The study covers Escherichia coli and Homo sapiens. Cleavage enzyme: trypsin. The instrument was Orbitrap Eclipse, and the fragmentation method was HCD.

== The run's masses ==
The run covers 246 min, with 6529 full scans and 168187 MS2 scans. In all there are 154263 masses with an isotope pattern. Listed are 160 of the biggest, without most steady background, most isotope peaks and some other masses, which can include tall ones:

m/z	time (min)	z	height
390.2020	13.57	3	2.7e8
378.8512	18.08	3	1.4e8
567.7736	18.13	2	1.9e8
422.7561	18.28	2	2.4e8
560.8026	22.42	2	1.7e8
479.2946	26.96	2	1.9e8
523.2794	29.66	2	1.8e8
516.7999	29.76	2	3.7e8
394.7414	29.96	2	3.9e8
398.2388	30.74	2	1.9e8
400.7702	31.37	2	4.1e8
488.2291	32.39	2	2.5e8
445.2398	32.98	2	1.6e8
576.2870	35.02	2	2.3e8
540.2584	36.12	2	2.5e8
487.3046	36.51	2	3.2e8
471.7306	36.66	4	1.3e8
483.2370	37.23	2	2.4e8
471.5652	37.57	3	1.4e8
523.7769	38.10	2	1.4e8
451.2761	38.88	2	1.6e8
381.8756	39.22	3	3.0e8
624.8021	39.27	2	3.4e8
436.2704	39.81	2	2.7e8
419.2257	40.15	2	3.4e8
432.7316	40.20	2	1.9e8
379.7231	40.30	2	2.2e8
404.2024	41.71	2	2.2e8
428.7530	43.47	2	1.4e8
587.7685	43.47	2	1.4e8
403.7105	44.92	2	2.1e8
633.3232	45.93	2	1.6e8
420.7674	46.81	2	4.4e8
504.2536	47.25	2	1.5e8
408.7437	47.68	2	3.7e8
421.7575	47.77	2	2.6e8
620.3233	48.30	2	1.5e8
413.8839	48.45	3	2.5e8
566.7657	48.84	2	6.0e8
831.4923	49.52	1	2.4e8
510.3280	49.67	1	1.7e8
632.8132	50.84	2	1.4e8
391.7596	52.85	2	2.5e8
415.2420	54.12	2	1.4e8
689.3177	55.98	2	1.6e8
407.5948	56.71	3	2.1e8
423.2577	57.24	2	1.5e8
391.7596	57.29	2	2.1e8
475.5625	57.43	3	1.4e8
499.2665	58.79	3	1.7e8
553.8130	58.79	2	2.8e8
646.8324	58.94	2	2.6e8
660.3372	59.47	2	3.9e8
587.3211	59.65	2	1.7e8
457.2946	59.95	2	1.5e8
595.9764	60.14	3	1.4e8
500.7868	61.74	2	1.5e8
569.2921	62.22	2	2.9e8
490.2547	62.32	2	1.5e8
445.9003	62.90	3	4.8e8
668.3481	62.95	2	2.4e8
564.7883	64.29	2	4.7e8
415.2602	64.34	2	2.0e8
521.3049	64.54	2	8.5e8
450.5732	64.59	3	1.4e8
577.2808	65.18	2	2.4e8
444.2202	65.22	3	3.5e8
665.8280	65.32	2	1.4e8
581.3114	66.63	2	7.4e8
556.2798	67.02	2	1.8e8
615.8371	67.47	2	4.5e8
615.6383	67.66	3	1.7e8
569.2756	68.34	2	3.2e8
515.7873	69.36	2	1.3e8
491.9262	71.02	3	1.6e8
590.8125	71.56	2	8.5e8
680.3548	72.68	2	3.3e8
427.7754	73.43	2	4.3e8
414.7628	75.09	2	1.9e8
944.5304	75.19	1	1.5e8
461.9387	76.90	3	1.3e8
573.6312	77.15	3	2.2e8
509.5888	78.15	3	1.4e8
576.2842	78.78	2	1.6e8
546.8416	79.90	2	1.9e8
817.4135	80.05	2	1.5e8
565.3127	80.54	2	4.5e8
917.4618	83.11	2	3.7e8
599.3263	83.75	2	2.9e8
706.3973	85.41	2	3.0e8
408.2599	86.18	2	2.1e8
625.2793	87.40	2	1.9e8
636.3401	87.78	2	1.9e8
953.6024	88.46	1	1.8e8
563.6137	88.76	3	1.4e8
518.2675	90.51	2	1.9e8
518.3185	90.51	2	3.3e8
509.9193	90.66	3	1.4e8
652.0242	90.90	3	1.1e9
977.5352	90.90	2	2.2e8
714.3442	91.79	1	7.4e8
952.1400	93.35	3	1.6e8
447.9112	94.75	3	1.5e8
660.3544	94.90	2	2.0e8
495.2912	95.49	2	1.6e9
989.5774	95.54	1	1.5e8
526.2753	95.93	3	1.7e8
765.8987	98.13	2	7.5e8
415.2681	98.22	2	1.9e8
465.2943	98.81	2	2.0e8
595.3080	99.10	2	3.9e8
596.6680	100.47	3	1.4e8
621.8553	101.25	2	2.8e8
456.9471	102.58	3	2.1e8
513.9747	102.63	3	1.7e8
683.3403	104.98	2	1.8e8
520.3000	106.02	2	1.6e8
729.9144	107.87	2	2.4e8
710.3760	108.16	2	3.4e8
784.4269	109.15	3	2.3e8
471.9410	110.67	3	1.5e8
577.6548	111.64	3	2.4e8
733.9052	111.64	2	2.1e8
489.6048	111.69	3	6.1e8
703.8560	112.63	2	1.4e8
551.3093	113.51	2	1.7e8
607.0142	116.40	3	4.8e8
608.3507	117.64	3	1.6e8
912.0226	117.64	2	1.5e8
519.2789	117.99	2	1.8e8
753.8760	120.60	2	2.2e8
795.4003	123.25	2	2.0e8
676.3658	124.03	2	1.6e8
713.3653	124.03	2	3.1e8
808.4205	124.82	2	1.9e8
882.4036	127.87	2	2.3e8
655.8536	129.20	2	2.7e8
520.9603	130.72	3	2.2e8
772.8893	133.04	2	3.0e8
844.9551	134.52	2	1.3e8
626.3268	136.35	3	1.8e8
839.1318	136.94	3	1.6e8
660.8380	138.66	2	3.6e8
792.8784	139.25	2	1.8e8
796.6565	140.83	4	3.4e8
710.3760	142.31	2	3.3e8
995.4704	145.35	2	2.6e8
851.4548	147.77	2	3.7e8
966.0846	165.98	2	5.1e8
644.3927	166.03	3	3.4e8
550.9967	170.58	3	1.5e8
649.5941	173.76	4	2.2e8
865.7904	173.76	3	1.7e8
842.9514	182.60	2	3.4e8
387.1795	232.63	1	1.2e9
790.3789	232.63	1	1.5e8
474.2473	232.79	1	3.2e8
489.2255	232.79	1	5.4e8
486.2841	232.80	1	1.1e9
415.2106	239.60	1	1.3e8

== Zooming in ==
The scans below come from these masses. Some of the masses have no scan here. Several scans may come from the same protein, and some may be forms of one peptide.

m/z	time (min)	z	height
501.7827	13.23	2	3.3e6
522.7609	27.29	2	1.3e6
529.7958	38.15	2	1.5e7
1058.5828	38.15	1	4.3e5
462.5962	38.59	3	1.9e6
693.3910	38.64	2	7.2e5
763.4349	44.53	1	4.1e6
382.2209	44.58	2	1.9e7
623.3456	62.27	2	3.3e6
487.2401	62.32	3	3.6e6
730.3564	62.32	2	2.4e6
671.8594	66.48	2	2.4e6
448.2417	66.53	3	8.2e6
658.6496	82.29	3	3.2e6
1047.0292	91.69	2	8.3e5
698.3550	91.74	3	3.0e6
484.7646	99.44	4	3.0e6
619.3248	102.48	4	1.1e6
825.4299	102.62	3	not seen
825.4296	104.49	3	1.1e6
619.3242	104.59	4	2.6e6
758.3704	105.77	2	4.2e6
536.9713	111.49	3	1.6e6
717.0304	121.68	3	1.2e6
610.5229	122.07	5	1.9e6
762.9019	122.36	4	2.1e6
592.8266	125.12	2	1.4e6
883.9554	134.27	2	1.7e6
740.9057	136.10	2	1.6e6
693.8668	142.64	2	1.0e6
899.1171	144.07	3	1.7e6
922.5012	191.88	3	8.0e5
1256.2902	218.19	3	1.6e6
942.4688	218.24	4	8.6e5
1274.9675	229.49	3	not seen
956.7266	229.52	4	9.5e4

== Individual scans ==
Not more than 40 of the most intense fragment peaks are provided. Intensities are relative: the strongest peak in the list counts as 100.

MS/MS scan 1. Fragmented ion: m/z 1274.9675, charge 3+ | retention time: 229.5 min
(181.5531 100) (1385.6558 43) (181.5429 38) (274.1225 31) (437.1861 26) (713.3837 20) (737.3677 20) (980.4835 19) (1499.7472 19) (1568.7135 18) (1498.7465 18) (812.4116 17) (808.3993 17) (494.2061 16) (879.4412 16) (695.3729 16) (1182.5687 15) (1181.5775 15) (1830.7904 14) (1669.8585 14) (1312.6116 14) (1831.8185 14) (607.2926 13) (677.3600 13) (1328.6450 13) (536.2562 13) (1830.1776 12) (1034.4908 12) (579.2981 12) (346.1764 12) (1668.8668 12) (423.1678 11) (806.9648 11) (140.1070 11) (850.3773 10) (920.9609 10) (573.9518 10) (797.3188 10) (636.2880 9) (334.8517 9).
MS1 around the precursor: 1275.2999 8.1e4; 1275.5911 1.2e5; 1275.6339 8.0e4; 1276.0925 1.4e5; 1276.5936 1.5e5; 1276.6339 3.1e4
Possible peptides: {"TGPAATTLPDGAAAESLVESSEVAVIGFFK(prop)DVESDSAK": 0.40, "something else": 0.60}
Annotation: 1385.6558 (y12); 713.3837 (b8); 1499.7472 (y13 iso1); 1498.7465 (y13); 695.3729 (b8-H2O); 1181.5775 (y10); 1669.8585 (y15 iso1); 1328.6450 (y11); 1034.4908 (y9); 1668.8668 (y15); 850.3773 (y8); 636.2880 (y6)

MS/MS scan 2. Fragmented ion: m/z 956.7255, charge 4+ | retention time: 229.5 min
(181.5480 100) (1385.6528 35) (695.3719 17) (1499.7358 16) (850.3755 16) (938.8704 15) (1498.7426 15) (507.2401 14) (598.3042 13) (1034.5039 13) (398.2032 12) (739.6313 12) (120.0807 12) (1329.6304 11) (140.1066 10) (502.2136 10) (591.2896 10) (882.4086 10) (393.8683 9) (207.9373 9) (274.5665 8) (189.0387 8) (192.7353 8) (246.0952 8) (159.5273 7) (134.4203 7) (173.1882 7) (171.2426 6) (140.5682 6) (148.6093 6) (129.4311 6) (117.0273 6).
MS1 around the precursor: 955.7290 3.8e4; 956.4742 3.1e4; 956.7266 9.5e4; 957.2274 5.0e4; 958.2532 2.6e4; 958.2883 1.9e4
Possible peptides: {"TGPAATTLPDGAAAESLVESSEVAVIGFFK(prop)DVESDSAK with an M+1 precursor": 0.40, "something else": 0.60}
Annotation: 1385.6528 (y12); 695.3719 (b8-H2O); 1499.7358 (y13 iso1); 850.3755 (y8); 1498.7426 (y13); 507.2401 (y5); 1034.5039 (y9); 398.2032 (b5); 120.0807 (Imm-F); 591.2896 (y10^2+)

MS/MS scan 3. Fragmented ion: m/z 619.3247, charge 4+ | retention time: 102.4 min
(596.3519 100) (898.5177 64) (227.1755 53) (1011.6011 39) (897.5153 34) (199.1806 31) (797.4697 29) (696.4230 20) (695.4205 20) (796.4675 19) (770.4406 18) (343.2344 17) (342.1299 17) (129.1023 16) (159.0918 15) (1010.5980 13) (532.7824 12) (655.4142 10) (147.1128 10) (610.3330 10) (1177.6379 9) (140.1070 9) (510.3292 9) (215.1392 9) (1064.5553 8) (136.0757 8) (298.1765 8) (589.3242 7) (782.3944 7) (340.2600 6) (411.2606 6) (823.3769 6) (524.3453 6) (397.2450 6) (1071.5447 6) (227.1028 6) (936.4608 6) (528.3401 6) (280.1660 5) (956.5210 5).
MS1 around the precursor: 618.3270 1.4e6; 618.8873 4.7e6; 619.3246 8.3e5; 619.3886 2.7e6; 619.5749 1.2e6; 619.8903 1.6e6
Possible peptides: {"IKPHLMSQELPEDWDK(prop)QPVK": 0.40, "something else": 0.60}
Annotation: 770.4406 (y6); 343.2344 (y3); 129.1023 (y1-H2O); 159.0918 (Imm-W); 532.7824 (b9^2+); 655.4142 (y5); 147.1128 (y1); 1177.6379 (b10); 1064.5553 (b9); 589.3242 (b10^2+); 1071.5447 (y8); 956.5210 (y7)

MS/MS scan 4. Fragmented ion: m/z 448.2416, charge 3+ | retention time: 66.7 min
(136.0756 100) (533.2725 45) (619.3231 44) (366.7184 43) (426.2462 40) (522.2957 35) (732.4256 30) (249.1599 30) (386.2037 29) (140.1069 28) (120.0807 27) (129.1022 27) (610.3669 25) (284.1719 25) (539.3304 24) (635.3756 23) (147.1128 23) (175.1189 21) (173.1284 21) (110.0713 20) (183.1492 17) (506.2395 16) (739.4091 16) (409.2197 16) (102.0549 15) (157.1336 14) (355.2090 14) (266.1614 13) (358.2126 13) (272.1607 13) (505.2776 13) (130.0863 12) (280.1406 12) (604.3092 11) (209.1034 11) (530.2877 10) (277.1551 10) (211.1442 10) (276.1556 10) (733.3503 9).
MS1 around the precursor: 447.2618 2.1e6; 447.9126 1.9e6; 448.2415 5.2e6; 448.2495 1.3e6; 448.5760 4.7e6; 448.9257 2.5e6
Possible peptides: {"K(prop)SNFAEALAAHK": 0.45, "(prop)-KSNFAEALAAHK": 0.40, "something else": 0.15}
Same sequence; the site is what is uncertain.
Annotation for the leading candidate: 533.2725 (b4); 426.2462 (y4); 386.2037 (b3); 120.0807 (Imm-F); 129.1022 (y1-H2O); 610.3669 (y6); 284.1719 (y2); 539.3304 (y5); 147.1128 (y1); 110.0713 (Imm-H); 739.4091 (y7); 409.2197 (y4-NH3); 102.0549 (Imm-E); 157.1336 (a1); 355.2090 (y3); 266.1614 (y2-H2O); 358.2126 (a3); 272.1607 (b2); 505.2776 (a4); 130.0863 (y1-NH3); 280.1406 (AAH internal); 604.3092 (b5); 209.1034 (AH internal); 733.3503 (b6)

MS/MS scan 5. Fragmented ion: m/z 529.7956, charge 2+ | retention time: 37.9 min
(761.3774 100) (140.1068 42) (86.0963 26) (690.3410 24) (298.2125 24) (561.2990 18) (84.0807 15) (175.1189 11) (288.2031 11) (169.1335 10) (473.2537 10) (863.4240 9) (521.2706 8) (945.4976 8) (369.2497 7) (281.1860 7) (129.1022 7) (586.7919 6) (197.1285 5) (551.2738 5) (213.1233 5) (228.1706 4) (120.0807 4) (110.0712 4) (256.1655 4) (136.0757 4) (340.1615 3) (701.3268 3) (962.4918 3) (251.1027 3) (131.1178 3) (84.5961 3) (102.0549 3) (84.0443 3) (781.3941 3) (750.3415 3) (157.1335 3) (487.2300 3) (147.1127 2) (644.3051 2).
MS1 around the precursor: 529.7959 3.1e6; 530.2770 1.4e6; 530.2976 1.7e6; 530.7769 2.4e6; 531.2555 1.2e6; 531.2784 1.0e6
Possible peptides: {"LK(prop)AEGSEIR": 0.90}
Annotation: 761.3774 (y7); 86.0963 (Imm-L/I); 690.3410 (y6); 298.2125 (b2); 561.2990 (y5); 175.1189 (y1); 288.2031 (y2); 473.2537 (y8^2+); 945.4976 (y8); 369.2497 (b3); 281.1860 (b2-NH3); 228.1706 (K(prop)A-CO internal); 256.1655 (K(prop)A internal); 102.0549 (Imm-E); 84.0443 (Imm-E-H2O)

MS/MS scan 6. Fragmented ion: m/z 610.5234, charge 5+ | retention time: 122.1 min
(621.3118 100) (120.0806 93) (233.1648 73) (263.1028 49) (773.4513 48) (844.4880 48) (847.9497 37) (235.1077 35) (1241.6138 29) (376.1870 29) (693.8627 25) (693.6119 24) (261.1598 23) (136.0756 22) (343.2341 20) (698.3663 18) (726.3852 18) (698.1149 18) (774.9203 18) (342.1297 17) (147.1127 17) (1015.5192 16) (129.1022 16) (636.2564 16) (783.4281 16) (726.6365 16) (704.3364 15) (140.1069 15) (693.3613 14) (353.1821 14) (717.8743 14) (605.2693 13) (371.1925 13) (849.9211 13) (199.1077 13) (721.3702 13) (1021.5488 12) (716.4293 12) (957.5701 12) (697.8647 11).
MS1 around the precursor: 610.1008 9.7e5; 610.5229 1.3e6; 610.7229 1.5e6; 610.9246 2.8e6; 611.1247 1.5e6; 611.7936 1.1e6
Possible peptides: {"FLEGK(prop)IKPHLMSQELPEDWDKQPVK": 0.20, "FLEGKIK(prop)PHLMSQELPEDWDKQPVK": 0.15, "something else": 0.65}
Same sequence; the site is what is uncertain.
Annotation for the leading candidate: 621.3118 (y10^2+); 120.0806 (Imm-F); 233.1648 (a2); 847.9497 (b14^2+); 1241.6138 (y10); 261.1598 (b2); 343.2341 (y3); 774.9203 (b13-NH3^2+); 342.1297 (PED internal); 147.1127 (y1); 1015.5192 (y8); 129.1022 (y1-H2O); 783.4281 (b13^2+); 353.1821 (EGK(prop)-H2O internal); 371.1925 (EGK(prop) internal); 849.9211 (y14^2+)

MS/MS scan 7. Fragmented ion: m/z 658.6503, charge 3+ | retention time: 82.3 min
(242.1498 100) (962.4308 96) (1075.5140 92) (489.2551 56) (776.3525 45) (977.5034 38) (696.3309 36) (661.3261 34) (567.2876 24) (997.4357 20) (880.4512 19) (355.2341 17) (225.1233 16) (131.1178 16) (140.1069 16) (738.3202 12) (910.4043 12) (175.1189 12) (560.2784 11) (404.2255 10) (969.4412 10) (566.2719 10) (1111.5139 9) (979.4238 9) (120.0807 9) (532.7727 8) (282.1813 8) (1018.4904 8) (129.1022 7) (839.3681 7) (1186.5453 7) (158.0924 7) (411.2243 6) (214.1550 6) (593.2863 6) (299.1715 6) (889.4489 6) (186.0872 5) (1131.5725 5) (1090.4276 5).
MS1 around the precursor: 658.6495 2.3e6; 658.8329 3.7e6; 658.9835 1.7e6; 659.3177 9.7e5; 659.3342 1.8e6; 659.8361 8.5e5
Possible peptides: {"FFRN(deam)GDTASPK(prop)EYTAGR": 0.40, "something else": 0.60}
Annotation: 489.2551 (y8^2+); 977.5034 (y8); 696.3309 (y6); 567.2876 (y5); 997.4357 (b9); 880.4512 (y7); 738.3202 (b6); 910.4043 (b8); 175.1189 (y1); 404.2255 (y4); 969.4412 (a9); 566.2719 (b4); 979.4238 (b9-H2O); 120.0807 (Imm-F); 532.7727 (y9^2+); 839.3681 (b7); 158.0924 (y1-NH3); 411.2243 (PK(prop)E internal)

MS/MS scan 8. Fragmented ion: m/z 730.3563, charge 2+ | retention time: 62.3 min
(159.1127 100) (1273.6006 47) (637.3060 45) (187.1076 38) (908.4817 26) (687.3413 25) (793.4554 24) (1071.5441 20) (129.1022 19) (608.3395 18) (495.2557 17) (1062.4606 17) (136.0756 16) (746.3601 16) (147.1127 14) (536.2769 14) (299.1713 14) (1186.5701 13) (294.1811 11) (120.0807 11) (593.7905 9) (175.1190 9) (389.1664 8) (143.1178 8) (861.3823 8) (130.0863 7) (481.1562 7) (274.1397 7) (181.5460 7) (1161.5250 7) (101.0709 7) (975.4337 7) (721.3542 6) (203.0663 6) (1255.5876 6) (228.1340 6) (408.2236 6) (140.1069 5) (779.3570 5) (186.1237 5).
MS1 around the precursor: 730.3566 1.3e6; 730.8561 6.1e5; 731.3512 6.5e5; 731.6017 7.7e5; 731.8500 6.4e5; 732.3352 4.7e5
Possible peptides: {"SVSDYDGKLSNFK": 0.99}
Annotation: 159.1127 (a2); 1273.6006 (y11); 637.3060 (y11^2+); 187.1076 (b2); 908.4817 (y8); 793.4554 (y7); 1071.5441 (y9); 129.1022 (y1-H2O); 608.3395 (y5); 495.2557 (y4); 136.0756 (Imm-Y); 147.1127 (y1); 536.2769 (y9^2+); 1186.5701 (y10); 294.1811 (y2); 120.0807 (Imm-F); 593.7905 (y10^2+); 389.1664 (b4); 130.0863 (y1-NH3); 481.1562 (SDYD internal); 274.1397 (b3); 721.3542 (precursor-H2O^2+); 203.0663 (SD internal); 1255.5876 (y11-H2O); 408.2236 (y3); 186.1237 (GK internal)

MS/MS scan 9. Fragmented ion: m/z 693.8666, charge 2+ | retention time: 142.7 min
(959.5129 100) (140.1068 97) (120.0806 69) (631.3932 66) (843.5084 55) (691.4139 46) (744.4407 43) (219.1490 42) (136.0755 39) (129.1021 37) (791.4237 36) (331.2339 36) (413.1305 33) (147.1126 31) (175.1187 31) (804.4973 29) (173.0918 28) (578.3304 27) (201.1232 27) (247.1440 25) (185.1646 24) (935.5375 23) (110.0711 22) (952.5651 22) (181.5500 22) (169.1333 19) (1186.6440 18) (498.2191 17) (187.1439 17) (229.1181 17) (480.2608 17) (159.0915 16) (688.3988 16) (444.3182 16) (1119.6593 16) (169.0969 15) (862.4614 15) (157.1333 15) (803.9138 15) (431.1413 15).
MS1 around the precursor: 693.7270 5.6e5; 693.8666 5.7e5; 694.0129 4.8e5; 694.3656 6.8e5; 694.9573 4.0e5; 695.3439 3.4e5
Possible peptides: {"EADDIVNWLK(prop)K": 0.90}
Annotation: 843.5084 (y6); 744.4407 (y5); 129.1021 (y1-H2O); 331.2339 (y2); 413.1305 (b4-H2O); 147.1126 (y1); 173.0918 (a2); 1186.6440 (y9); 159.0915 (Imm-W); 444.3182 (y3); 431.1413 (b4)

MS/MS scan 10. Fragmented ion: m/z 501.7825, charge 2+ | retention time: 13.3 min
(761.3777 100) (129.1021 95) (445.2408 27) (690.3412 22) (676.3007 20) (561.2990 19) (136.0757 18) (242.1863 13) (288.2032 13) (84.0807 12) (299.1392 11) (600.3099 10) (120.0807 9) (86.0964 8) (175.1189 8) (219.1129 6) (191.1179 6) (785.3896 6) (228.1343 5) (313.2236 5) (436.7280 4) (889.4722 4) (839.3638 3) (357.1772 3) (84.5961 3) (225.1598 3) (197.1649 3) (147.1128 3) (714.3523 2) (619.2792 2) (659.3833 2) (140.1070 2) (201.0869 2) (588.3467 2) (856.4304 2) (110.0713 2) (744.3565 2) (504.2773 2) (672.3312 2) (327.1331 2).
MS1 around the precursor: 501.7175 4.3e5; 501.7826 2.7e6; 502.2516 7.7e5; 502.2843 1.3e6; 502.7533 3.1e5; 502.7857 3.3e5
Against scan 5, this peptide measures about 56.03 Da lighter. Recurring here: scan 5's y1, y2, y5, y6 and y7. Moved by the same mass, divided by the ion's charge: scan 5's b2 to 242.1863, b3 to 313.2236, y8 to 889.4722, y8^2+ to 445.2408.
Possible peptides: {"LKAEGSEIR": 0.99}
Annotation: 761.3777 (y7); 445.2408 (y8^2+); 690.3412 (y6); 561.2990 (y5); 242.1863 (b2); 288.2032 (y2); 84.0807 (Imm-K-NH3); 86.0964 (Imm-L/I); 175.1189 (y1); 313.2236 (b3); 436.7280 (y8-NH3^2+); 889.4722 (y8); 225.1598 (b2-NH3); 201.0869 (AE internal); 744.3565 (y7-NH3); 504.2773 (y4); 672.3312 (y6-H2O)
Looks chimeric with: FAANPNQNK, 2+, precursor 502.25. Ions: 147.1128 (y1); 219.1129 (b2); 600.3099 (y5); 714.3523 (y6); 785.3896 (y7); 856.4304 (y8)

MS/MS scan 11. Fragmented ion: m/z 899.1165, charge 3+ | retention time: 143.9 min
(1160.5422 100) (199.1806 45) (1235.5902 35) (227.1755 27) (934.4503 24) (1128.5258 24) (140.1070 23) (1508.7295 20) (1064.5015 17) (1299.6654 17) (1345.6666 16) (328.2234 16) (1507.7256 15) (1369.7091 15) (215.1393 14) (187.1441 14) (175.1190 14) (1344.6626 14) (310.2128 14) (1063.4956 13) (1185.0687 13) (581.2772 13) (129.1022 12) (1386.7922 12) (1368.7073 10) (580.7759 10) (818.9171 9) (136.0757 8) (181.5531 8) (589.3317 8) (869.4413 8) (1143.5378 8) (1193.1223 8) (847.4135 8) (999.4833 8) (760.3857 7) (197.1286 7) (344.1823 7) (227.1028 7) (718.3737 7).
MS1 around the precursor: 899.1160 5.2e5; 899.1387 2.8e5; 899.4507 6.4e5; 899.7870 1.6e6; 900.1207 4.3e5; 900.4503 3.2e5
Possible peptides: {"LITLEEEMTKYK(prop)PESEELTAER": 0.90}
Annotation: 1160.5422 (y10); 199.1806 (a2); 227.1755 (b2); 934.4503 (y8); 1508.7295 (y12 iso1); 1345.6666 (y11 iso1); 328.2234 (b3); 1507.7256 (y12); 215.1393 (IT internal); 187.1441 (IT-CO internal); 175.1190 (y1); 1344.6626 (y11); 310.2128 (b3-H2O); 1063.4956 (y9); 581.2772 (y10^2+ iso1); 580.7759 (y10^2+); 136.0757 (Imm-Y); 589.3317 (y5); 847.4135 (y7); 197.1286 (IT-H2O internal); 344.1823 (TLE internal); 227.1028 (PE internal); 718.3737 (y6)

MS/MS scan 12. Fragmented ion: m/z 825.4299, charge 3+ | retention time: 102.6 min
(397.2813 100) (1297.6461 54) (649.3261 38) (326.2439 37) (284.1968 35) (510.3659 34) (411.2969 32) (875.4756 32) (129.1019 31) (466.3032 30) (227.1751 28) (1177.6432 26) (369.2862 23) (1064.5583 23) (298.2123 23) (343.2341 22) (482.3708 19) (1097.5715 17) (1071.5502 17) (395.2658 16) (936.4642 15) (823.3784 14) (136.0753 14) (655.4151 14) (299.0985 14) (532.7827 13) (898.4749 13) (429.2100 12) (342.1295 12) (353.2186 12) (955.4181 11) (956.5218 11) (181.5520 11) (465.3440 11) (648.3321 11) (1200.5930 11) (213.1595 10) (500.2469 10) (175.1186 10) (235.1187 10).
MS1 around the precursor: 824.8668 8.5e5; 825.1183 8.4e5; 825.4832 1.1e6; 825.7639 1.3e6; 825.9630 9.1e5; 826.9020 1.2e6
Possible peptides: {"IKPHLMSQELPEDWDK(prop)QPVK": 0.40, "something else": 0.60}
Annotation: 1297.6461 (y10); 649.3261 (y10^2+); 129.1019 (y1-H2O); 1177.6432 (b10); 1064.5583 (b9); 343.2341 (y3); 1071.5502 (y8); 655.4151 (y5); 532.7827 (b9^2+); 342.1295 (PED internal); 956.5218 (y7); 1200.5930 (y9)

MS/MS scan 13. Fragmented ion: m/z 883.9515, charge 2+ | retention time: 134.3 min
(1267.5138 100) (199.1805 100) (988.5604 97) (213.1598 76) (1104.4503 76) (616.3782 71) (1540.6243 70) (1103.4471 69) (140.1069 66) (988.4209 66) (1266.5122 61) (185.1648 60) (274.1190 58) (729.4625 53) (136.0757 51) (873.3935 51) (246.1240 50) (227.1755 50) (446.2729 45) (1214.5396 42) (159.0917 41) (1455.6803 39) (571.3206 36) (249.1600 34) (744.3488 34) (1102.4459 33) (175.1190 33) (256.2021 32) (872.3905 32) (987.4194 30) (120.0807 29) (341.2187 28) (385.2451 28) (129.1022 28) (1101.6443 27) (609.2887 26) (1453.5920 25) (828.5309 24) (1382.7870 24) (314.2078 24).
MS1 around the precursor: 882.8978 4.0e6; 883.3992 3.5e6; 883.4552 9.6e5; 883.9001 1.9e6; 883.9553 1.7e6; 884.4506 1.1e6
Possible peptides: {"VLVGK(cam)NFEDVAFDEK": 0.25, "VLVGKNFED(cam)VAFDEK": 0.05, "something else": 0.70}
Same sequence; the site is what is uncertain.
Annotation for the leading candidate: 213.1598 (b2); 185.1648 (a2); 1455.6803 (y12); 120.0807 (Imm-F); 129.1022 (y1-H2O); 609.2887 (y5)

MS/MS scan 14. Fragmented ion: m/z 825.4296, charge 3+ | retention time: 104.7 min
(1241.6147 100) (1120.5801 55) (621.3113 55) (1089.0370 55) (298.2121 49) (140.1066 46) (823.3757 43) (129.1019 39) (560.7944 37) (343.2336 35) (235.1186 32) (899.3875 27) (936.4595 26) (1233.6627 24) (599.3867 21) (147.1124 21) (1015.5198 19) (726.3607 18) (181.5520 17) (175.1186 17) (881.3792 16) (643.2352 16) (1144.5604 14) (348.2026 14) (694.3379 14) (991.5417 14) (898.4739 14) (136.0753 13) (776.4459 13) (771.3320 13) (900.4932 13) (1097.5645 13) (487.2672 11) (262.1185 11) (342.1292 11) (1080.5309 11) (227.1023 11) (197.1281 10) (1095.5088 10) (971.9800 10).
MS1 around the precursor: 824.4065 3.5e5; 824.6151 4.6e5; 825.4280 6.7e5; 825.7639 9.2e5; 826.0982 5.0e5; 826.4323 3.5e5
Possible peptides: {"IK(prop)PHLMSQELPEDWDKQPVK": 0.90}
Annotation: 1241.6147 (y10); 1120.5801 (b9); 621.3113 (y10^2+); 1089.0370 (y18^2+); 298.2121 (b2); 129.1019 (y1-H2O); 560.7944 (b9^2+); 343.2336 (y3); 235.1186 (PH internal); 1233.6627 (b10); 599.3867 (y5); 147.1124 (y1); 1015.5198 (y8); 726.3607 (y18^3+); 643.2352 (PEDWD internal); 1144.5604 (y9); 348.2026 (PHL internal); 694.3379 (PHLMSQ internal); 991.5417 (b8); 776.4459 (b6); 771.3320 (PEDWDK internal); 900.4932 (y7); 487.2672 (b8-H2O^2+); 342.1292 (PED internal); 1080.5309 (y18-NH3^2+); 227.1023 (PE internal); 197.1281 (PV internal); 971.9800 (y16^2+)

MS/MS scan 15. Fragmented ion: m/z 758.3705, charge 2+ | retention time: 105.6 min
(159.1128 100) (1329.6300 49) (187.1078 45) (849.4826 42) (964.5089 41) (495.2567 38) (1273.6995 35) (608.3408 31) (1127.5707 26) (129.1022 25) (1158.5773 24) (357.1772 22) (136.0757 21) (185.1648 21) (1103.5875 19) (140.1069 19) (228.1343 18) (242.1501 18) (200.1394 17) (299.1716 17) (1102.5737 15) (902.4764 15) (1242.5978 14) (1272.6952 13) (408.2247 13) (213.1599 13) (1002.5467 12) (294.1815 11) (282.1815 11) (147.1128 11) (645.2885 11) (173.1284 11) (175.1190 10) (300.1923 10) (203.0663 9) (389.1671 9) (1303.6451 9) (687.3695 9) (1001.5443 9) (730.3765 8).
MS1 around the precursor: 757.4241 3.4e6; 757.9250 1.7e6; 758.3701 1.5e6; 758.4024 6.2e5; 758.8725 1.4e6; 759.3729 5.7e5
Against scan 8, the neutral mass is about 56.03 Da heavier. The peaks in common include that scan's b2, b4, y1, y2, y3, y4 and y5. Shifted by that mass: scan 8's y7 to 849.4826, y8 to 964.5089, y9 to 1127.5707, y10 to 1242.5978, y11 to 1329.6300.
Possible peptides: {"SVSDYDGK(prop)LSNFK": 0.90}
Annotation: 159.1128 (a2); 1329.6300 (y11); 187.1078 (b2); 849.4826 (y7); 964.5089 (y8); 495.2567 (y4); 608.3408 (y5); 1127.5707 (y9); 129.1022 (y1-H2O); 357.1772 (DGK(prop) internal); 136.0757 (Imm-Y); 242.1501 (GK(prop) internal); 1242.5978 (y10); 408.2247 (y3); 294.1815 (y2); 147.1128 (y1); 203.0663 (SD internal); 389.1671 (b4)

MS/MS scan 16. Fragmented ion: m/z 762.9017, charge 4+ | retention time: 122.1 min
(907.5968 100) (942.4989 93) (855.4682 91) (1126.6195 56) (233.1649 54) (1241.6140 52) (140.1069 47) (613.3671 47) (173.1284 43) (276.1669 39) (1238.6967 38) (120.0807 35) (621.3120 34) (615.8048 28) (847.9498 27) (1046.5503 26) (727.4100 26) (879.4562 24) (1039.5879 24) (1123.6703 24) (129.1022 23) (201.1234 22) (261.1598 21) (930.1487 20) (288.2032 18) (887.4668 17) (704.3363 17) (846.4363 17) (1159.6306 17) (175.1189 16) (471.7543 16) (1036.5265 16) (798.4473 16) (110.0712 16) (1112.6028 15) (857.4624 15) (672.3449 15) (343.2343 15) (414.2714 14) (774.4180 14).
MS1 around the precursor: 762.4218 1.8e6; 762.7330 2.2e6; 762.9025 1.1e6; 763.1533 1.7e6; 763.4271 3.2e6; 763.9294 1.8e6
Possible peptides: {"FLEGK(prop)IKPHLMSQELPEDWDKQPVK": 0.20, "FLEGKIK(prop)PHLMSQELPEDWDKQPVK": 0.15, "something else": 0.65}
Same sequence; the site is what is uncertain.
Annotation for the leading candidate: 233.1649 (a2); 1241.6140 (y10); 120.0807 (Imm-F); 621.3120 (y10^2+); 847.9498 (b14^2+); 129.1022 (y1-H2O); 261.1598 (b2); 930.1487 (y23^3+); 110.0712 (Imm-H); 343.2343 (y3); 774.4180 (b13-H2O^2+)

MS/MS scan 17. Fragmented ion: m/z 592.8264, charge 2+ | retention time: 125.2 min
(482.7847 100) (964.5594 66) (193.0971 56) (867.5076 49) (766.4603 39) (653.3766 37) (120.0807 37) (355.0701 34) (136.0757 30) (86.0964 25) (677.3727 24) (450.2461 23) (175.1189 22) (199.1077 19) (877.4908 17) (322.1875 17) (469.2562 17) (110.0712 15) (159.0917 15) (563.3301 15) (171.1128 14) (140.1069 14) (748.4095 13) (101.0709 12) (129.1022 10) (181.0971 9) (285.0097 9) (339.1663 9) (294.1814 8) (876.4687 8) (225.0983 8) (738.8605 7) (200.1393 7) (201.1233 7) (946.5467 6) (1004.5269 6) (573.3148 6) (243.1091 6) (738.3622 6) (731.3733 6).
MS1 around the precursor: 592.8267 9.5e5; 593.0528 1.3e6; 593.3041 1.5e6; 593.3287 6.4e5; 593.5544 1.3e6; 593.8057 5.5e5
Possible peptides: {"GYPTIK(prop)FFR": 0.90}
Annotation: 482.7847 (y7^2+); 964.5594 (y7); 193.0971 (a2); 867.5076 (y6); 766.4603 (y5); 653.3766 (y4); 120.0807 (Imm-F); 136.0757 (Imm-Y); 86.0964 (Imm-L/I); 175.1189 (y1); 199.1077 (PT internal); 322.1875 (y2); 469.2562 (y3); 171.1128 (PT-CO internal); 181.0971 (PT-H2O internal); 946.5467 (y7-H2O)

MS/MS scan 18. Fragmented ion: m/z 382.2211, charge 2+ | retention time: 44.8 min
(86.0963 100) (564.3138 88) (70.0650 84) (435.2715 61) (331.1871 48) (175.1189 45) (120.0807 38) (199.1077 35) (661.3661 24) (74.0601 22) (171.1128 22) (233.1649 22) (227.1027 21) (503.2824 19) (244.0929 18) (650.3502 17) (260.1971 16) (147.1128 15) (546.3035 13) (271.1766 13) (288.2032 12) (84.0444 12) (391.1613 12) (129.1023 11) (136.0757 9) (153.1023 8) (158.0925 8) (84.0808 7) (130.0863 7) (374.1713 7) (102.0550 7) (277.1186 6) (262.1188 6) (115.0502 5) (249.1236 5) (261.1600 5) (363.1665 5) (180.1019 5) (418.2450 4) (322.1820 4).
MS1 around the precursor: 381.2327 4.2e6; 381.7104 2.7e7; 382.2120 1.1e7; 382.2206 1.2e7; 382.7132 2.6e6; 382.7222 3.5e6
Possible peptides: {"IFGGEIK": 0.95}
Annotation: 86.0963 (Imm-L/I); 120.0807 (Imm-F); 233.1649 (a2); 503.2824 (y5); 244.0929 (GGE internal); 650.3502 (y6); 260.1971 (y2); 147.1128 (y1); 84.0444 (Imm-E-H2O); 391.1613 (FGGE internal); 129.1023 (y1-H2O); 84.0808 (Imm-K-NH3); 130.0863 (y1-NH3); 102.0550 (Imm-E); 262.1188 (FGG internal); 261.1600 (b2)

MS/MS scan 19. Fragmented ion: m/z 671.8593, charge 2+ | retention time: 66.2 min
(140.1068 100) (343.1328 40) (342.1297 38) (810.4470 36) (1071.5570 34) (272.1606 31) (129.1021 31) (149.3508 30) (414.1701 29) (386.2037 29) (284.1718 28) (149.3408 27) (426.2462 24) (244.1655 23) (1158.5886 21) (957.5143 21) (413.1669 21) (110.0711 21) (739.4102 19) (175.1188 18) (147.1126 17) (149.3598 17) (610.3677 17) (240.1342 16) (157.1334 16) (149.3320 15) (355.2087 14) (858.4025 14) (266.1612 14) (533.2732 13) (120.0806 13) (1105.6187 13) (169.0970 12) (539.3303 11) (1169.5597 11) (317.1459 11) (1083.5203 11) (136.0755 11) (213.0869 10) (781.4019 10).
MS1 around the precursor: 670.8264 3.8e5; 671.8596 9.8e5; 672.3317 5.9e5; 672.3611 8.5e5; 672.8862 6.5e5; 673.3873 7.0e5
Possible peptides: {"K(prop)SNFAEALAAHK": 0.85, "something else": 0.15}
Annotation: 810.4470 (y8); 1071.5570 (y10); 272.1606 (b2); 129.1021 (y1-H2O); 386.2037 (b3); 284.1718 (y2); 426.2462 (y4); 244.1655 (a2); 1158.5886 (y11); 957.5143 (y9); 110.0711 (Imm-H); 739.4102 (y7); 147.1126 (y1); 610.3677 (y6); 157.1334 (a1); 355.2087 (y3); 266.1612 (y2-H2O); 533.2732 (b4); 120.0806 (Imm-F); 539.3303 (y5)

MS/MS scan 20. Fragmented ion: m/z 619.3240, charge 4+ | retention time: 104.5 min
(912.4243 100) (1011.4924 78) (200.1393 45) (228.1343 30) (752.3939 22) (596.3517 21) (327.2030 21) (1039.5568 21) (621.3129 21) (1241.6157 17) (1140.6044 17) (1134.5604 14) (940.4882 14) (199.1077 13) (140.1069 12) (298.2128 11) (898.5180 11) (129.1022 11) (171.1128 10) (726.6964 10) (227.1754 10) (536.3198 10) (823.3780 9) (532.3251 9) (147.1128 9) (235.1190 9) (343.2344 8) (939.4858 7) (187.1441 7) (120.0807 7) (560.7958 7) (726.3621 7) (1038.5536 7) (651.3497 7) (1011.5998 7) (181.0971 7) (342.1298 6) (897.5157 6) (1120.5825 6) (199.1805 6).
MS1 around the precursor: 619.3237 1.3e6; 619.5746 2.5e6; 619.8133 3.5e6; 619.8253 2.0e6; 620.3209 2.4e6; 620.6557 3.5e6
Possible peptides: {"IK(prop)PHLMSQELPEDWDKQPVK": 0.40, "something else": 0.60}
Annotation: 621.3129 (y10^2+); 1241.6157 (y10); 298.2128 (b2); 129.1022 (y1-H2O); 726.6964 (y18^3+ iso1); 532.3251 (b4); 147.1128 (y1); 343.2344 (y3); 560.7958 (b9^2+); 726.3621 (y18^3+); 1120.5825 (b9)

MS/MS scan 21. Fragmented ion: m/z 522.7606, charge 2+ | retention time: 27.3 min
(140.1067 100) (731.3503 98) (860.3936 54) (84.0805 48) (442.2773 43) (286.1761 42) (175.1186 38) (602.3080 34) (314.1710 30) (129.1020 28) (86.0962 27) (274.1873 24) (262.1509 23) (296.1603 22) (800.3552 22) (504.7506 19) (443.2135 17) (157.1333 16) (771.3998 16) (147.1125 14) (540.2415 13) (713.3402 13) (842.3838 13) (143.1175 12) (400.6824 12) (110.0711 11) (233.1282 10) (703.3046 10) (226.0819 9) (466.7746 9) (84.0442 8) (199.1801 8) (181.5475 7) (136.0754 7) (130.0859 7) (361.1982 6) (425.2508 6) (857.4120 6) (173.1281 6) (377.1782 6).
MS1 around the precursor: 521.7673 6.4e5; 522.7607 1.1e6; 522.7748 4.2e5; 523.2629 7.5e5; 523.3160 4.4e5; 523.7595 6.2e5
Possible peptides: {"K(prop)EEC(cam)PAVR": 0.65, "(prop)-KEEC(cam)PAVR": 0.25}
Same sequence; the site is what is uncertain.
Annotation for the leading candidate: 731.3503 (y6); 860.3936 (y7); 442.2773 (y4); 286.1761 (a2); 175.1186 (y1); 602.3080 (y5); 314.1710 (b2); 274.1873 (y2); 296.1603 (b2-H2O); 443.2135 (b3); 157.1333 (a1); 713.3402 (y6-H2O); 842.3838 (y7-H2O); 84.0442 (Imm-E-H2O); 425.2508 (y4-NH3)

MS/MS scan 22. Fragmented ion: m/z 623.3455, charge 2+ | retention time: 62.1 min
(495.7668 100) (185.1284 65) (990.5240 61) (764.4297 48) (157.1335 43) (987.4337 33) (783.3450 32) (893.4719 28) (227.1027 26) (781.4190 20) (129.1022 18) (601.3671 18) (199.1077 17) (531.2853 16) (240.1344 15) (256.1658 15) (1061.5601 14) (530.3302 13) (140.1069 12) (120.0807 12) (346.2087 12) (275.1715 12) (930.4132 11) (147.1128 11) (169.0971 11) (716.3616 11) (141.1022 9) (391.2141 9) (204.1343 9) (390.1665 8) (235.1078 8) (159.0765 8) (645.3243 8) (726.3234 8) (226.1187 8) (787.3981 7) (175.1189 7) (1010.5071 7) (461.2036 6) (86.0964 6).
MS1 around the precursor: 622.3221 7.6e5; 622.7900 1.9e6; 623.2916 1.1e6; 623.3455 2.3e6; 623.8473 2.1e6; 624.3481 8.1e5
Possible peptides: {"ALAPEYAK(prop)AAGK": 0.90}
Annotation: 495.7668 (y9^2+); 185.1284 (b2); 990.5240 (y9); 764.4297 (y7); 157.1335 (a2); 893.4719 (y8); 227.1027 (PE internal); 129.1022 (y1-H2O); 601.3671 (y6); 199.1077 (PE-CO internal); 531.2853 (y10^2+); 256.1658 (b3); 1061.5601 (y10); 530.3302 (y5); 346.2087 (y4); 275.1715 (y3); 147.1128 (y1); 169.0971 (AP internal); 716.3616 (b7); 141.1022 (AP-CO internal); 204.1343 (y2); 390.1665 (PEY internal); 235.1078 (YA internal); 645.3243 (b6); 461.2036 (APEY internal); 86.0964 (Imm-L/I)

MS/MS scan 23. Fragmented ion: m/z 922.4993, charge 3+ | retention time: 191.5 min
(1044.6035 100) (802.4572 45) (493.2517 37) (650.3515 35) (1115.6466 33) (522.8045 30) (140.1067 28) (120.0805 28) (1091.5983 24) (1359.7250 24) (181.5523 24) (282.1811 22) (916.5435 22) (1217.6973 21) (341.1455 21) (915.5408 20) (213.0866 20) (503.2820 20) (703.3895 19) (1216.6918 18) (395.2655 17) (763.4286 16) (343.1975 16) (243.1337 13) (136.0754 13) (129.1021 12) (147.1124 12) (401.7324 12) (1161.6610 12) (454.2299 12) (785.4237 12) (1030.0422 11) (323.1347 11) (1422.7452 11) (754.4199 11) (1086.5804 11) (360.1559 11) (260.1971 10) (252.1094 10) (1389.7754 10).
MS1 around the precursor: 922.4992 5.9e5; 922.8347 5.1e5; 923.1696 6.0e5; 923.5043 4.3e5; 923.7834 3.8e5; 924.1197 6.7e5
Relative to scan 18, the neutral mass is about 2002.05 Da heavier. Recurring here: scan 18's y1, y2, y5 and y6.
Possible peptides: {"HNQLPLVIEFTEQTAPK(prop)IFGGEIK": 0.90}
Annotation: 802.4572 (b7); 493.2517 (b4); 650.3515 (y6); 1115.6466 (y10); 120.0805 (Imm-F); 282.1811 (PK(prop) internal); 916.5435 (b8 iso1); 1217.6973 (y11 iso1); 915.5408 (b8); 503.2820 (y5); 703.3895 (b6); 1216.6918 (y11); 395.2655 (PK(prop)I internal); 763.4286 (y7); 243.1337 (IE internal); 129.1021 (y1-H2O); 147.1124 (y1); 401.7324 (b7^2+); 785.4237 (b7-NH3); 260.1971 (y2); 252.1094 (b2)

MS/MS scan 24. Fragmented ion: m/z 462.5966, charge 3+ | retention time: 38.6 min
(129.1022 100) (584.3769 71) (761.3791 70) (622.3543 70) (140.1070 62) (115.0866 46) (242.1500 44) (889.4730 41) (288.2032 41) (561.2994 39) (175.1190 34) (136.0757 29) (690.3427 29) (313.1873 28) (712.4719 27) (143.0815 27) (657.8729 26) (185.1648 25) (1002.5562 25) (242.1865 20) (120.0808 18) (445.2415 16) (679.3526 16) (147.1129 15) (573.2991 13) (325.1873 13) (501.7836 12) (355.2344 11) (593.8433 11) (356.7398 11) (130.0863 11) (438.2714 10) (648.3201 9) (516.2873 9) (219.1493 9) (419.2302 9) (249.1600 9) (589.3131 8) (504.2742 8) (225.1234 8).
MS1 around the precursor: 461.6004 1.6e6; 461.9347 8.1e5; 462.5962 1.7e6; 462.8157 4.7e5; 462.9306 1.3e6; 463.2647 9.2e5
Against scan 5, the neutral mass is about 327.19 Da heavier. The peaks in common include scan 5's y1, y2, y5, y6 and y7.
Possible peptides: {"AAGK(prop)LKAEGSEIR": 0.90}
Annotation: 761.3791 (y7); 622.3543 (y11^2+); 115.0866 (a2); 242.1500 (GK(prop) internal); 889.4730 (y8); 288.2032 (y2); 561.2994 (y5); 175.1190 (y1); 690.3427 (y6); 313.1873 (AGK(prop) internal); 143.0815 (b2); 657.8729 (y12^2+); 1002.5562 (y9); 242.1865 (LK internal); 445.2415 (y8^2+); 501.7836 (y9^2+); 355.2344 (GK(prop)L internal); 593.8433 (y10^2+); 249.1600 (b5^2+); 504.2742 (y4)

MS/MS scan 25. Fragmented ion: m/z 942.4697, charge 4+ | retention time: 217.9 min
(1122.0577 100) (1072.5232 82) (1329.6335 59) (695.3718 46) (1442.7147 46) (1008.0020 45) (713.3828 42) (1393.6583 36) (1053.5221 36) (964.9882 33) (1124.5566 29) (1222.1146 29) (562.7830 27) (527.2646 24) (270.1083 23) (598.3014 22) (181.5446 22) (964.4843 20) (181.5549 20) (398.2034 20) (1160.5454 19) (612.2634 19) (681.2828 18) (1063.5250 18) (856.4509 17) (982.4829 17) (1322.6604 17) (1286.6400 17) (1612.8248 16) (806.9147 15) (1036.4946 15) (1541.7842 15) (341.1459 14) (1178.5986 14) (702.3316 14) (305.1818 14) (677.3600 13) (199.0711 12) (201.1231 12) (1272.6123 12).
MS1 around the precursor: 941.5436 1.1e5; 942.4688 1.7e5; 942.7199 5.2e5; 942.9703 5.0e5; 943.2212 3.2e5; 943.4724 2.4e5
Possible peptides: {"TGPAATTLPDGAAAESLVESSEVAVIGFFKDVESDSAK": 0.99}
Annotation: 1122.0577 (y21^2+); 1072.5232 (y20^2+); 1329.6335 (y12); 695.3718 (b8-H2O); 1442.7147 (y13); 1008.0020 (y19^2+); 713.3828 (b8); 1393.6583 (b16-H2O); 1053.5221 (b12); 964.9882 (y18^2+ iso1); 1124.5566 (b13); 1222.1146 (y23^2+); 270.1083 (PDG internal); 964.4843 (y18^2+); 398.2034 (b5); 1063.5250 (y20-H2O^2+); 856.4509 (y16^2+); 982.4829 (b11); 1286.6400 (y24^2+); 1612.8248 (y15); 806.9147 (y15^2+); 1541.7842 (y14); 341.1459 (PDGA internal); 1178.5986 (y22^2+); 305.1818 (y3); 201.1231 (y2-NH3); 1272.6123 (y11)

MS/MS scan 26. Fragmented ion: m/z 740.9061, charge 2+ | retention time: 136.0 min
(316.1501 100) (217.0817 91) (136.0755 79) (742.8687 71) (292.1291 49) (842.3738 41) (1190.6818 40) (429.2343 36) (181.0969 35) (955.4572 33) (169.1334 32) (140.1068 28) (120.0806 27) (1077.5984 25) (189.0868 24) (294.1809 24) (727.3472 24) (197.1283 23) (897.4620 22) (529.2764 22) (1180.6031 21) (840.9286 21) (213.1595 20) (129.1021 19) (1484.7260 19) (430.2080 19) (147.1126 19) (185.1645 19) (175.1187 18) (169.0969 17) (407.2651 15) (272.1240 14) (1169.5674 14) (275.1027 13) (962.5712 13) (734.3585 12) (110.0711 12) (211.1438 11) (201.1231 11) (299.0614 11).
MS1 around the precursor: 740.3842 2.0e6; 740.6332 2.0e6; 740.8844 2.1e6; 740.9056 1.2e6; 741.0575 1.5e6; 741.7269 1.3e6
Possible peptides: {"YQLDK(prop)DGVVLFK": 0.40, "something else": 0.60}
Annotation: 136.0755 (Imm-Y); 292.1291 (b2); 120.0806 (Imm-F); 294.1809 (y2); 129.1021 (y1-H2O); 147.1126 (y1); 407.2651 (y3); 275.1027 (b2-NH3)

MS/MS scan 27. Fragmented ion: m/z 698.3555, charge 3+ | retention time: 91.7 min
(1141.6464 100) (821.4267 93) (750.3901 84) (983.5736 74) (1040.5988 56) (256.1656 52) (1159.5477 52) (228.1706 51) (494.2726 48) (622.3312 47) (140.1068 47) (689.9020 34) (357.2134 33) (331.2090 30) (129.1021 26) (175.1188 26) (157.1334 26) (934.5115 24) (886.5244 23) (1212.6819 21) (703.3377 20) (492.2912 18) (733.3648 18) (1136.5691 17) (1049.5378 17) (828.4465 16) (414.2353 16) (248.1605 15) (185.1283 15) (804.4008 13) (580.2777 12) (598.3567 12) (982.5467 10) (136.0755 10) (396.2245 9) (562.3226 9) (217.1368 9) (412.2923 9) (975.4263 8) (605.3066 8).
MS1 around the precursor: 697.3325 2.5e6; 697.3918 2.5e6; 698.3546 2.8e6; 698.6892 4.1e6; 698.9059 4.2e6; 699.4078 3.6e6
Possible peptides: {"LAKVDATEESDLAQQYGVR": 0.99}
Annotation: 821.4267 (y7); 750.3901 (y6); 1159.5477 (b11); 228.1706 (KV internal); 494.2726 (y4); 622.3312 (y5); 331.2090 (y3); 175.1188 (y1); 157.1334 (a2); 934.5115 (y8); 733.3648 (y6-NH3); 1136.5691 (y10); 1049.5378 (y9); 828.4465 (b8); 414.2353 (AKVD internal); 185.1283 (b2); 804.4008 (y7-NH3); 580.2777 (b11^2+); 598.3567 (b6); 136.0755 (Imm-Y); 412.2923 (b4); 605.3066 (y5-NH3)

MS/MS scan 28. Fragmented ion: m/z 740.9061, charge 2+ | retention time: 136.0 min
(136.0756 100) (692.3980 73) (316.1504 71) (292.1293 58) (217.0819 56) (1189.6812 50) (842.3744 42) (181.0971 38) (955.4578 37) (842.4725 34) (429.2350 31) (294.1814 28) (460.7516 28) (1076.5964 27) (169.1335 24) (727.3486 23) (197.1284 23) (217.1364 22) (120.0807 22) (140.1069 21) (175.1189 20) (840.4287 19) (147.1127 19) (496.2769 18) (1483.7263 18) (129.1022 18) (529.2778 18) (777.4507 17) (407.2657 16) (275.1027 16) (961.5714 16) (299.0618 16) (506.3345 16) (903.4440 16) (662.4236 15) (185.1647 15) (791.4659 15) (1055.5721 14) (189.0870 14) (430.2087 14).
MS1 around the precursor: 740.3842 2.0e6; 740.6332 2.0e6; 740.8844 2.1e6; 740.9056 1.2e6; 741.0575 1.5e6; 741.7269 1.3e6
Possible peptides: {"YQLDK(prop)DGVVLFK": 0.90}
Annotation: 136.0756 (Imm-Y); 292.1293 (b2); 1189.6812 (y10); 294.1814 (y2); 1076.5964 (y9); 120.0807 (Imm-F); 147.1127 (y1); 129.1022 (y1-H2O); 777.4507 (y7); 407.2657 (y3); 275.1027 (b2-NH3); 961.5714 (y8); 506.3345 (y4); 662.4236 (y6)

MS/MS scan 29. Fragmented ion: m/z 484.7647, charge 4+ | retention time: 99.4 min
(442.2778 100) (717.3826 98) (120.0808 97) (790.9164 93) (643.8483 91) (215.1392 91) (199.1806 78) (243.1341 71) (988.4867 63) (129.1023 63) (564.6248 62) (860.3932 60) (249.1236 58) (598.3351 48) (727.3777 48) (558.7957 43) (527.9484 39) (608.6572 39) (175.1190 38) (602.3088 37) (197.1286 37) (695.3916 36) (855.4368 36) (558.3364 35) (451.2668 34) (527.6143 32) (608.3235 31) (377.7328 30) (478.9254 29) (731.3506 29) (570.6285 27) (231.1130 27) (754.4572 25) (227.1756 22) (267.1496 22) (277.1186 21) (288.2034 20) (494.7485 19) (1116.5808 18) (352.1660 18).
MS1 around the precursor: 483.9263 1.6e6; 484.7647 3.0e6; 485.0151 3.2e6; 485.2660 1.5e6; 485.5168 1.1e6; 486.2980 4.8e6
Possible peptides: {"ILEFFGLKKEEC(cam)PAVR": 0.99}
Annotation: 442.2778 (y4); 717.3826 (y12^2+); 120.0808 (Imm-F); 790.9164 (y13^2+); 643.8483 (y11^2+); 215.1392 (LE-CO internal); 199.1806 (a2); 243.1341 (LE internal); 988.4867 (y8); 860.3932 (y7); 249.1236 (EF-CO internal); 558.7957 (y9^2+); 527.9484 (y13^3+ iso1); 608.6572 (y15^3+ iso1); 175.1190 (y1); 602.3088 (y5); 855.4368 (y14^2+); 527.6143 (y13^3+); 608.3235 (y15^3+); 731.3506 (y6); 570.6285 (y14^3+); 227.1756 (b2); 277.1186 (EF internal); 494.7485 (y8^2+); 1116.5808 (y9); 352.1660 (FFG internal)

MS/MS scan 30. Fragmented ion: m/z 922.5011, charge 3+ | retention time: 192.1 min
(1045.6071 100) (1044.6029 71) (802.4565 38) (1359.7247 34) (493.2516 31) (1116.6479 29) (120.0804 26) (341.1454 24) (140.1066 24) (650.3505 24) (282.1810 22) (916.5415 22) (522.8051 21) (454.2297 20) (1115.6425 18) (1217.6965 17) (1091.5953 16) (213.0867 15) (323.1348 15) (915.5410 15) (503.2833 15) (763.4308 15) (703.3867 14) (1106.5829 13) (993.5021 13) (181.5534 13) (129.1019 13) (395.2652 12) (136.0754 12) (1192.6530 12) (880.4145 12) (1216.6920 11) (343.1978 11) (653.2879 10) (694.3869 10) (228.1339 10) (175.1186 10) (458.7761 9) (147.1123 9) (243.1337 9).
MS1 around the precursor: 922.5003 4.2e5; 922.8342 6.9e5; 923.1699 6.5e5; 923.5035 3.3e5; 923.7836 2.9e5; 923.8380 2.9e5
Possible peptides: {"HNQLPLVIEFTEQTAPK(prop)IFGGEIK": 0.40, "something else": 0.60}
Annotation: 802.4565 (b7); 493.2516 (b4); 120.0804 (Imm-F); 650.3505 (y6); 282.1810 (PK(prop) internal); 1115.6425 (y10); 1217.6965 (y11 iso1); 915.5410 (b8); 503.2833 (y5); 763.4308 (y7); 703.3867 (b6); 129.1019 (y1-H2O); 395.2652 (PK(prop)I internal); 1216.6920 (y11); 343.1978 (b6-H2O^2+); 147.1123 (y1); 243.1337 (IE internal)

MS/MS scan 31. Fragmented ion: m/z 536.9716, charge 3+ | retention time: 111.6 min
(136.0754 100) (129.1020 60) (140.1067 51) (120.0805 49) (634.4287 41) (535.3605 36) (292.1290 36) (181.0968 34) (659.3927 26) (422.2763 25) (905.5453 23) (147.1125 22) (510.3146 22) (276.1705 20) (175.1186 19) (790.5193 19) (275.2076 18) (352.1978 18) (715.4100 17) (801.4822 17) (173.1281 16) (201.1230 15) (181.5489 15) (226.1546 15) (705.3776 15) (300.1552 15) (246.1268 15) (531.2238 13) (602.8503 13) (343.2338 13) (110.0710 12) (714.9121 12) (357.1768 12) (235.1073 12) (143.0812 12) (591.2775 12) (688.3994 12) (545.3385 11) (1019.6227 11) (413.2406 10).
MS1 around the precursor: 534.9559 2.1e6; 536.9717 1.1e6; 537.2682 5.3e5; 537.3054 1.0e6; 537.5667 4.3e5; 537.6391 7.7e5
Against scan 28, the neutral mass is about 128.10 Da heavier. Shared peaks include that scan's b2 and y1. Shifted by that mass: that scan's y2 to 422.2763 (y3 here), y3 to 535.3605 (y4 here), y4 to 634.4287 (y5 here), y6 to 790.5193 (y7 here), y7 to 905.5453 (y8 here).
Possible peptides: {"YQLDK(prop)DGVVLFKK": 0.90}
Annotation: 136.0754 (Imm-Y); 129.1020 (y1-H2O); 120.0805 (Imm-F); 634.4287 (y5); 535.3605 (y4); 292.1290 (b2); 659.3927 (y11^2+); 422.2763 (y3); 905.5453 (y8); 147.1125 (y1); 276.1705 (FK internal); 790.5193 (y7); 275.2076 (y2); 715.4100 (y12-NH3^2+ iso1); 300.1552 (DK(prop) internal); 602.8503 (y10^2+); 714.9121 (y12-NH3^2+); 357.1768 (QLD internal); 545.3385 (y9^2+); 413.2406 (LDK(prop) internal)

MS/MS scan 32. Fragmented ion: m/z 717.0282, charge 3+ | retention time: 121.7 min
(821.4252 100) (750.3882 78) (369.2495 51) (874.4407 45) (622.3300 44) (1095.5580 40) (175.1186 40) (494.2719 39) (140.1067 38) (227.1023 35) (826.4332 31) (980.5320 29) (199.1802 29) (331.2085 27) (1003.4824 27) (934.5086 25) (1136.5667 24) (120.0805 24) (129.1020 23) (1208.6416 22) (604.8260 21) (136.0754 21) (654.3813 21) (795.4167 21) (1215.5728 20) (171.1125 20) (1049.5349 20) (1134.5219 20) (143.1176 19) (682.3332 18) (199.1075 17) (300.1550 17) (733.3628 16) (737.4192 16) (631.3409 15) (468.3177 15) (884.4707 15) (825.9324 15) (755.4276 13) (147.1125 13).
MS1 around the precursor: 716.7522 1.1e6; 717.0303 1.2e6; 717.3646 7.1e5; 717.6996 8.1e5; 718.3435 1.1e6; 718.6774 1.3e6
Compared with scan 27, this peptide measures about 56.02 Da heavier. Recurring here: scan 27's y3, y4, y5, y6, y7, y8, y9 and y10. Moved by the same mass: that scan's b4 to 468.3177, b6 to 654.3813, b8 to 884.4707, b11 to 1215.5728.
Possible peptides: {"LAK(prop)VDATEESDLAQQYGVR": 0.80, "something else": 0.20}
Annotation: 821.4252 (y7); 750.3882 (y6); 369.2495 (b3); 622.3300 (y5); 175.1186 (y1); 494.2719 (y4); 331.2085 (y3); 934.5086 (y8); 1136.5667 (y10); 136.0754 (Imm-Y); 654.3813 (b6); 1215.5728 (b11); 1049.5349 (y9); 300.1550 (DLA internal); 733.3628 (y6-NH3); 737.4192 (b7-H2O); 468.3177 (b4); 884.4707 (b8); 755.4276 (b7)

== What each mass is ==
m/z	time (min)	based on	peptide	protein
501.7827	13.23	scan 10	LKAEGSEIR	P4HB
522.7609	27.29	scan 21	K(prop)EEC(cam)PAVR (site uncertain)	P4HB
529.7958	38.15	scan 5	LK(prop)AEGSEIR	P4HB
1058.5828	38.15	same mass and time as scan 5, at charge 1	LK(prop)AEGSEIR	P4HB
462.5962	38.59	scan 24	AAGK(prop)LKAEGSEIR	P4HB
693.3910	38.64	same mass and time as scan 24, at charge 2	AAGK(prop)LKAEGSEIR	P4HB
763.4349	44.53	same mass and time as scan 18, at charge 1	IFGGEIK	P4HB
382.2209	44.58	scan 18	IFGGEIK	P4HB
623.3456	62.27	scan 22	ALAPEYAK(prop)AAGK	P4HB
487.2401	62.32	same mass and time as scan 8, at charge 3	SVSDYDGKLSNFK	P4HB
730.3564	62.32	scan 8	SVSDYDGKLSNFK	P4HB
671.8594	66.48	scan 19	K(prop)SNFAEALAAHK	P4HB
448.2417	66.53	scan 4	K(prop)SNFAEALAAHK (site uncertain)	P4HB
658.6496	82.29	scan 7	FFRN(deam)GDTASPK(prop)EYTAGR (only a guess)	P4HB, if the peptide is right
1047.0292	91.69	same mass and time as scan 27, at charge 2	LAKVDATEESDLAQQYGVR	P4HB
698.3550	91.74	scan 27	LAKVDATEESDLAQQYGVR	P4HB
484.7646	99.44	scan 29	ILEFFGLKKEEC(cam)PAVR	P4HB
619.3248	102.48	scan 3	IKPHLMSQELPEDWDK(prop)QPVK (only a guess)	P4HB, if the peptide is right
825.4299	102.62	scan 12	IKPHLMSQELPEDWDK(prop)QPVK (only a guess)	P4HB, if the peptide is right
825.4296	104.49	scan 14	IK(prop)PHLMSQELPEDWDKQPVK	P4HB
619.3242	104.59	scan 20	IK(prop)PHLMSQELPEDWDKQPVK (only a guess)	P4HB, if the peptide is right
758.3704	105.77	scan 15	SVSDYDGK(prop)LSNFK	P4HB
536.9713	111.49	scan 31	YQLDK(prop)DGVVLFKK	P4HB
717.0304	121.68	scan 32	LAK(prop)VDATEESDLAQQYGVR (uncertain)	P4HB, if the peptide is right
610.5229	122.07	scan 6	FLEGK(prop)IKPHLMSQELPEDWDKQPVK (only a guess)	P4HB, if the peptide is right
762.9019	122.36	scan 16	FLEGK(prop)IKPHLMSQELPEDWDKQPVK (only a guess)	P4HB, if the peptide is right
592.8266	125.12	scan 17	GYPTIK(prop)FFR	P4HB
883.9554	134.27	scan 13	VLVGK(cam)NFEDVAFDEK (only a guess)	P4HB, if the peptide is right
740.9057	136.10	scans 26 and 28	YQLDK(prop)DGVVLFK	P4HB
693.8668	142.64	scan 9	EADDIVNWLK(prop)K	P4HB
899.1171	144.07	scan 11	LITLEEEMTKYK(prop)PESEELTAER	P4HB
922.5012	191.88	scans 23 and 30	HNQLPLVIEFTEQTAPK(prop)IFGGEIK	P4HB
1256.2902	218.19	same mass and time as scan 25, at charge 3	TGPAATTLPDGAAAESLVESSEVAVIGFFKDVESDSAK	P4HB
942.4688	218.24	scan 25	TGPAATTLPDGAAAESLVESSEVAVIGFFKDVESDSAK	P4HB
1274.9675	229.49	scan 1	TGPAATTLPDGAAAESLVESSEVAVIGFFK(prop)DVESDSAK (only a guess)	P4HB, if the peptide is right
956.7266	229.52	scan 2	TGPAATTLPDGAAAESLVESSEVAVIGFFK(prop)DVESDSAK with an M+1 precursor (only a guess)	P4HB, if the peptide is right

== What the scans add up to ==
- Scans 4, 5, 8, 9, 10, 11, 14, 15, 17, 18, 19, 21, 22, 23, 24, 25, 27, 28, 29 and 31: 17 peptides of Protein disulfide-isomerase (P4HB, P07237). These scans cover residues 31-42, 58-106, 121-131, 133-170, 196-208, 231-254, 264-276, 301-338 and 351-370 of its 508 residues. Scans 1, 2, 3, 6, 7, 12, 13, 16, 20, 26, 30 and 32 may belong here too.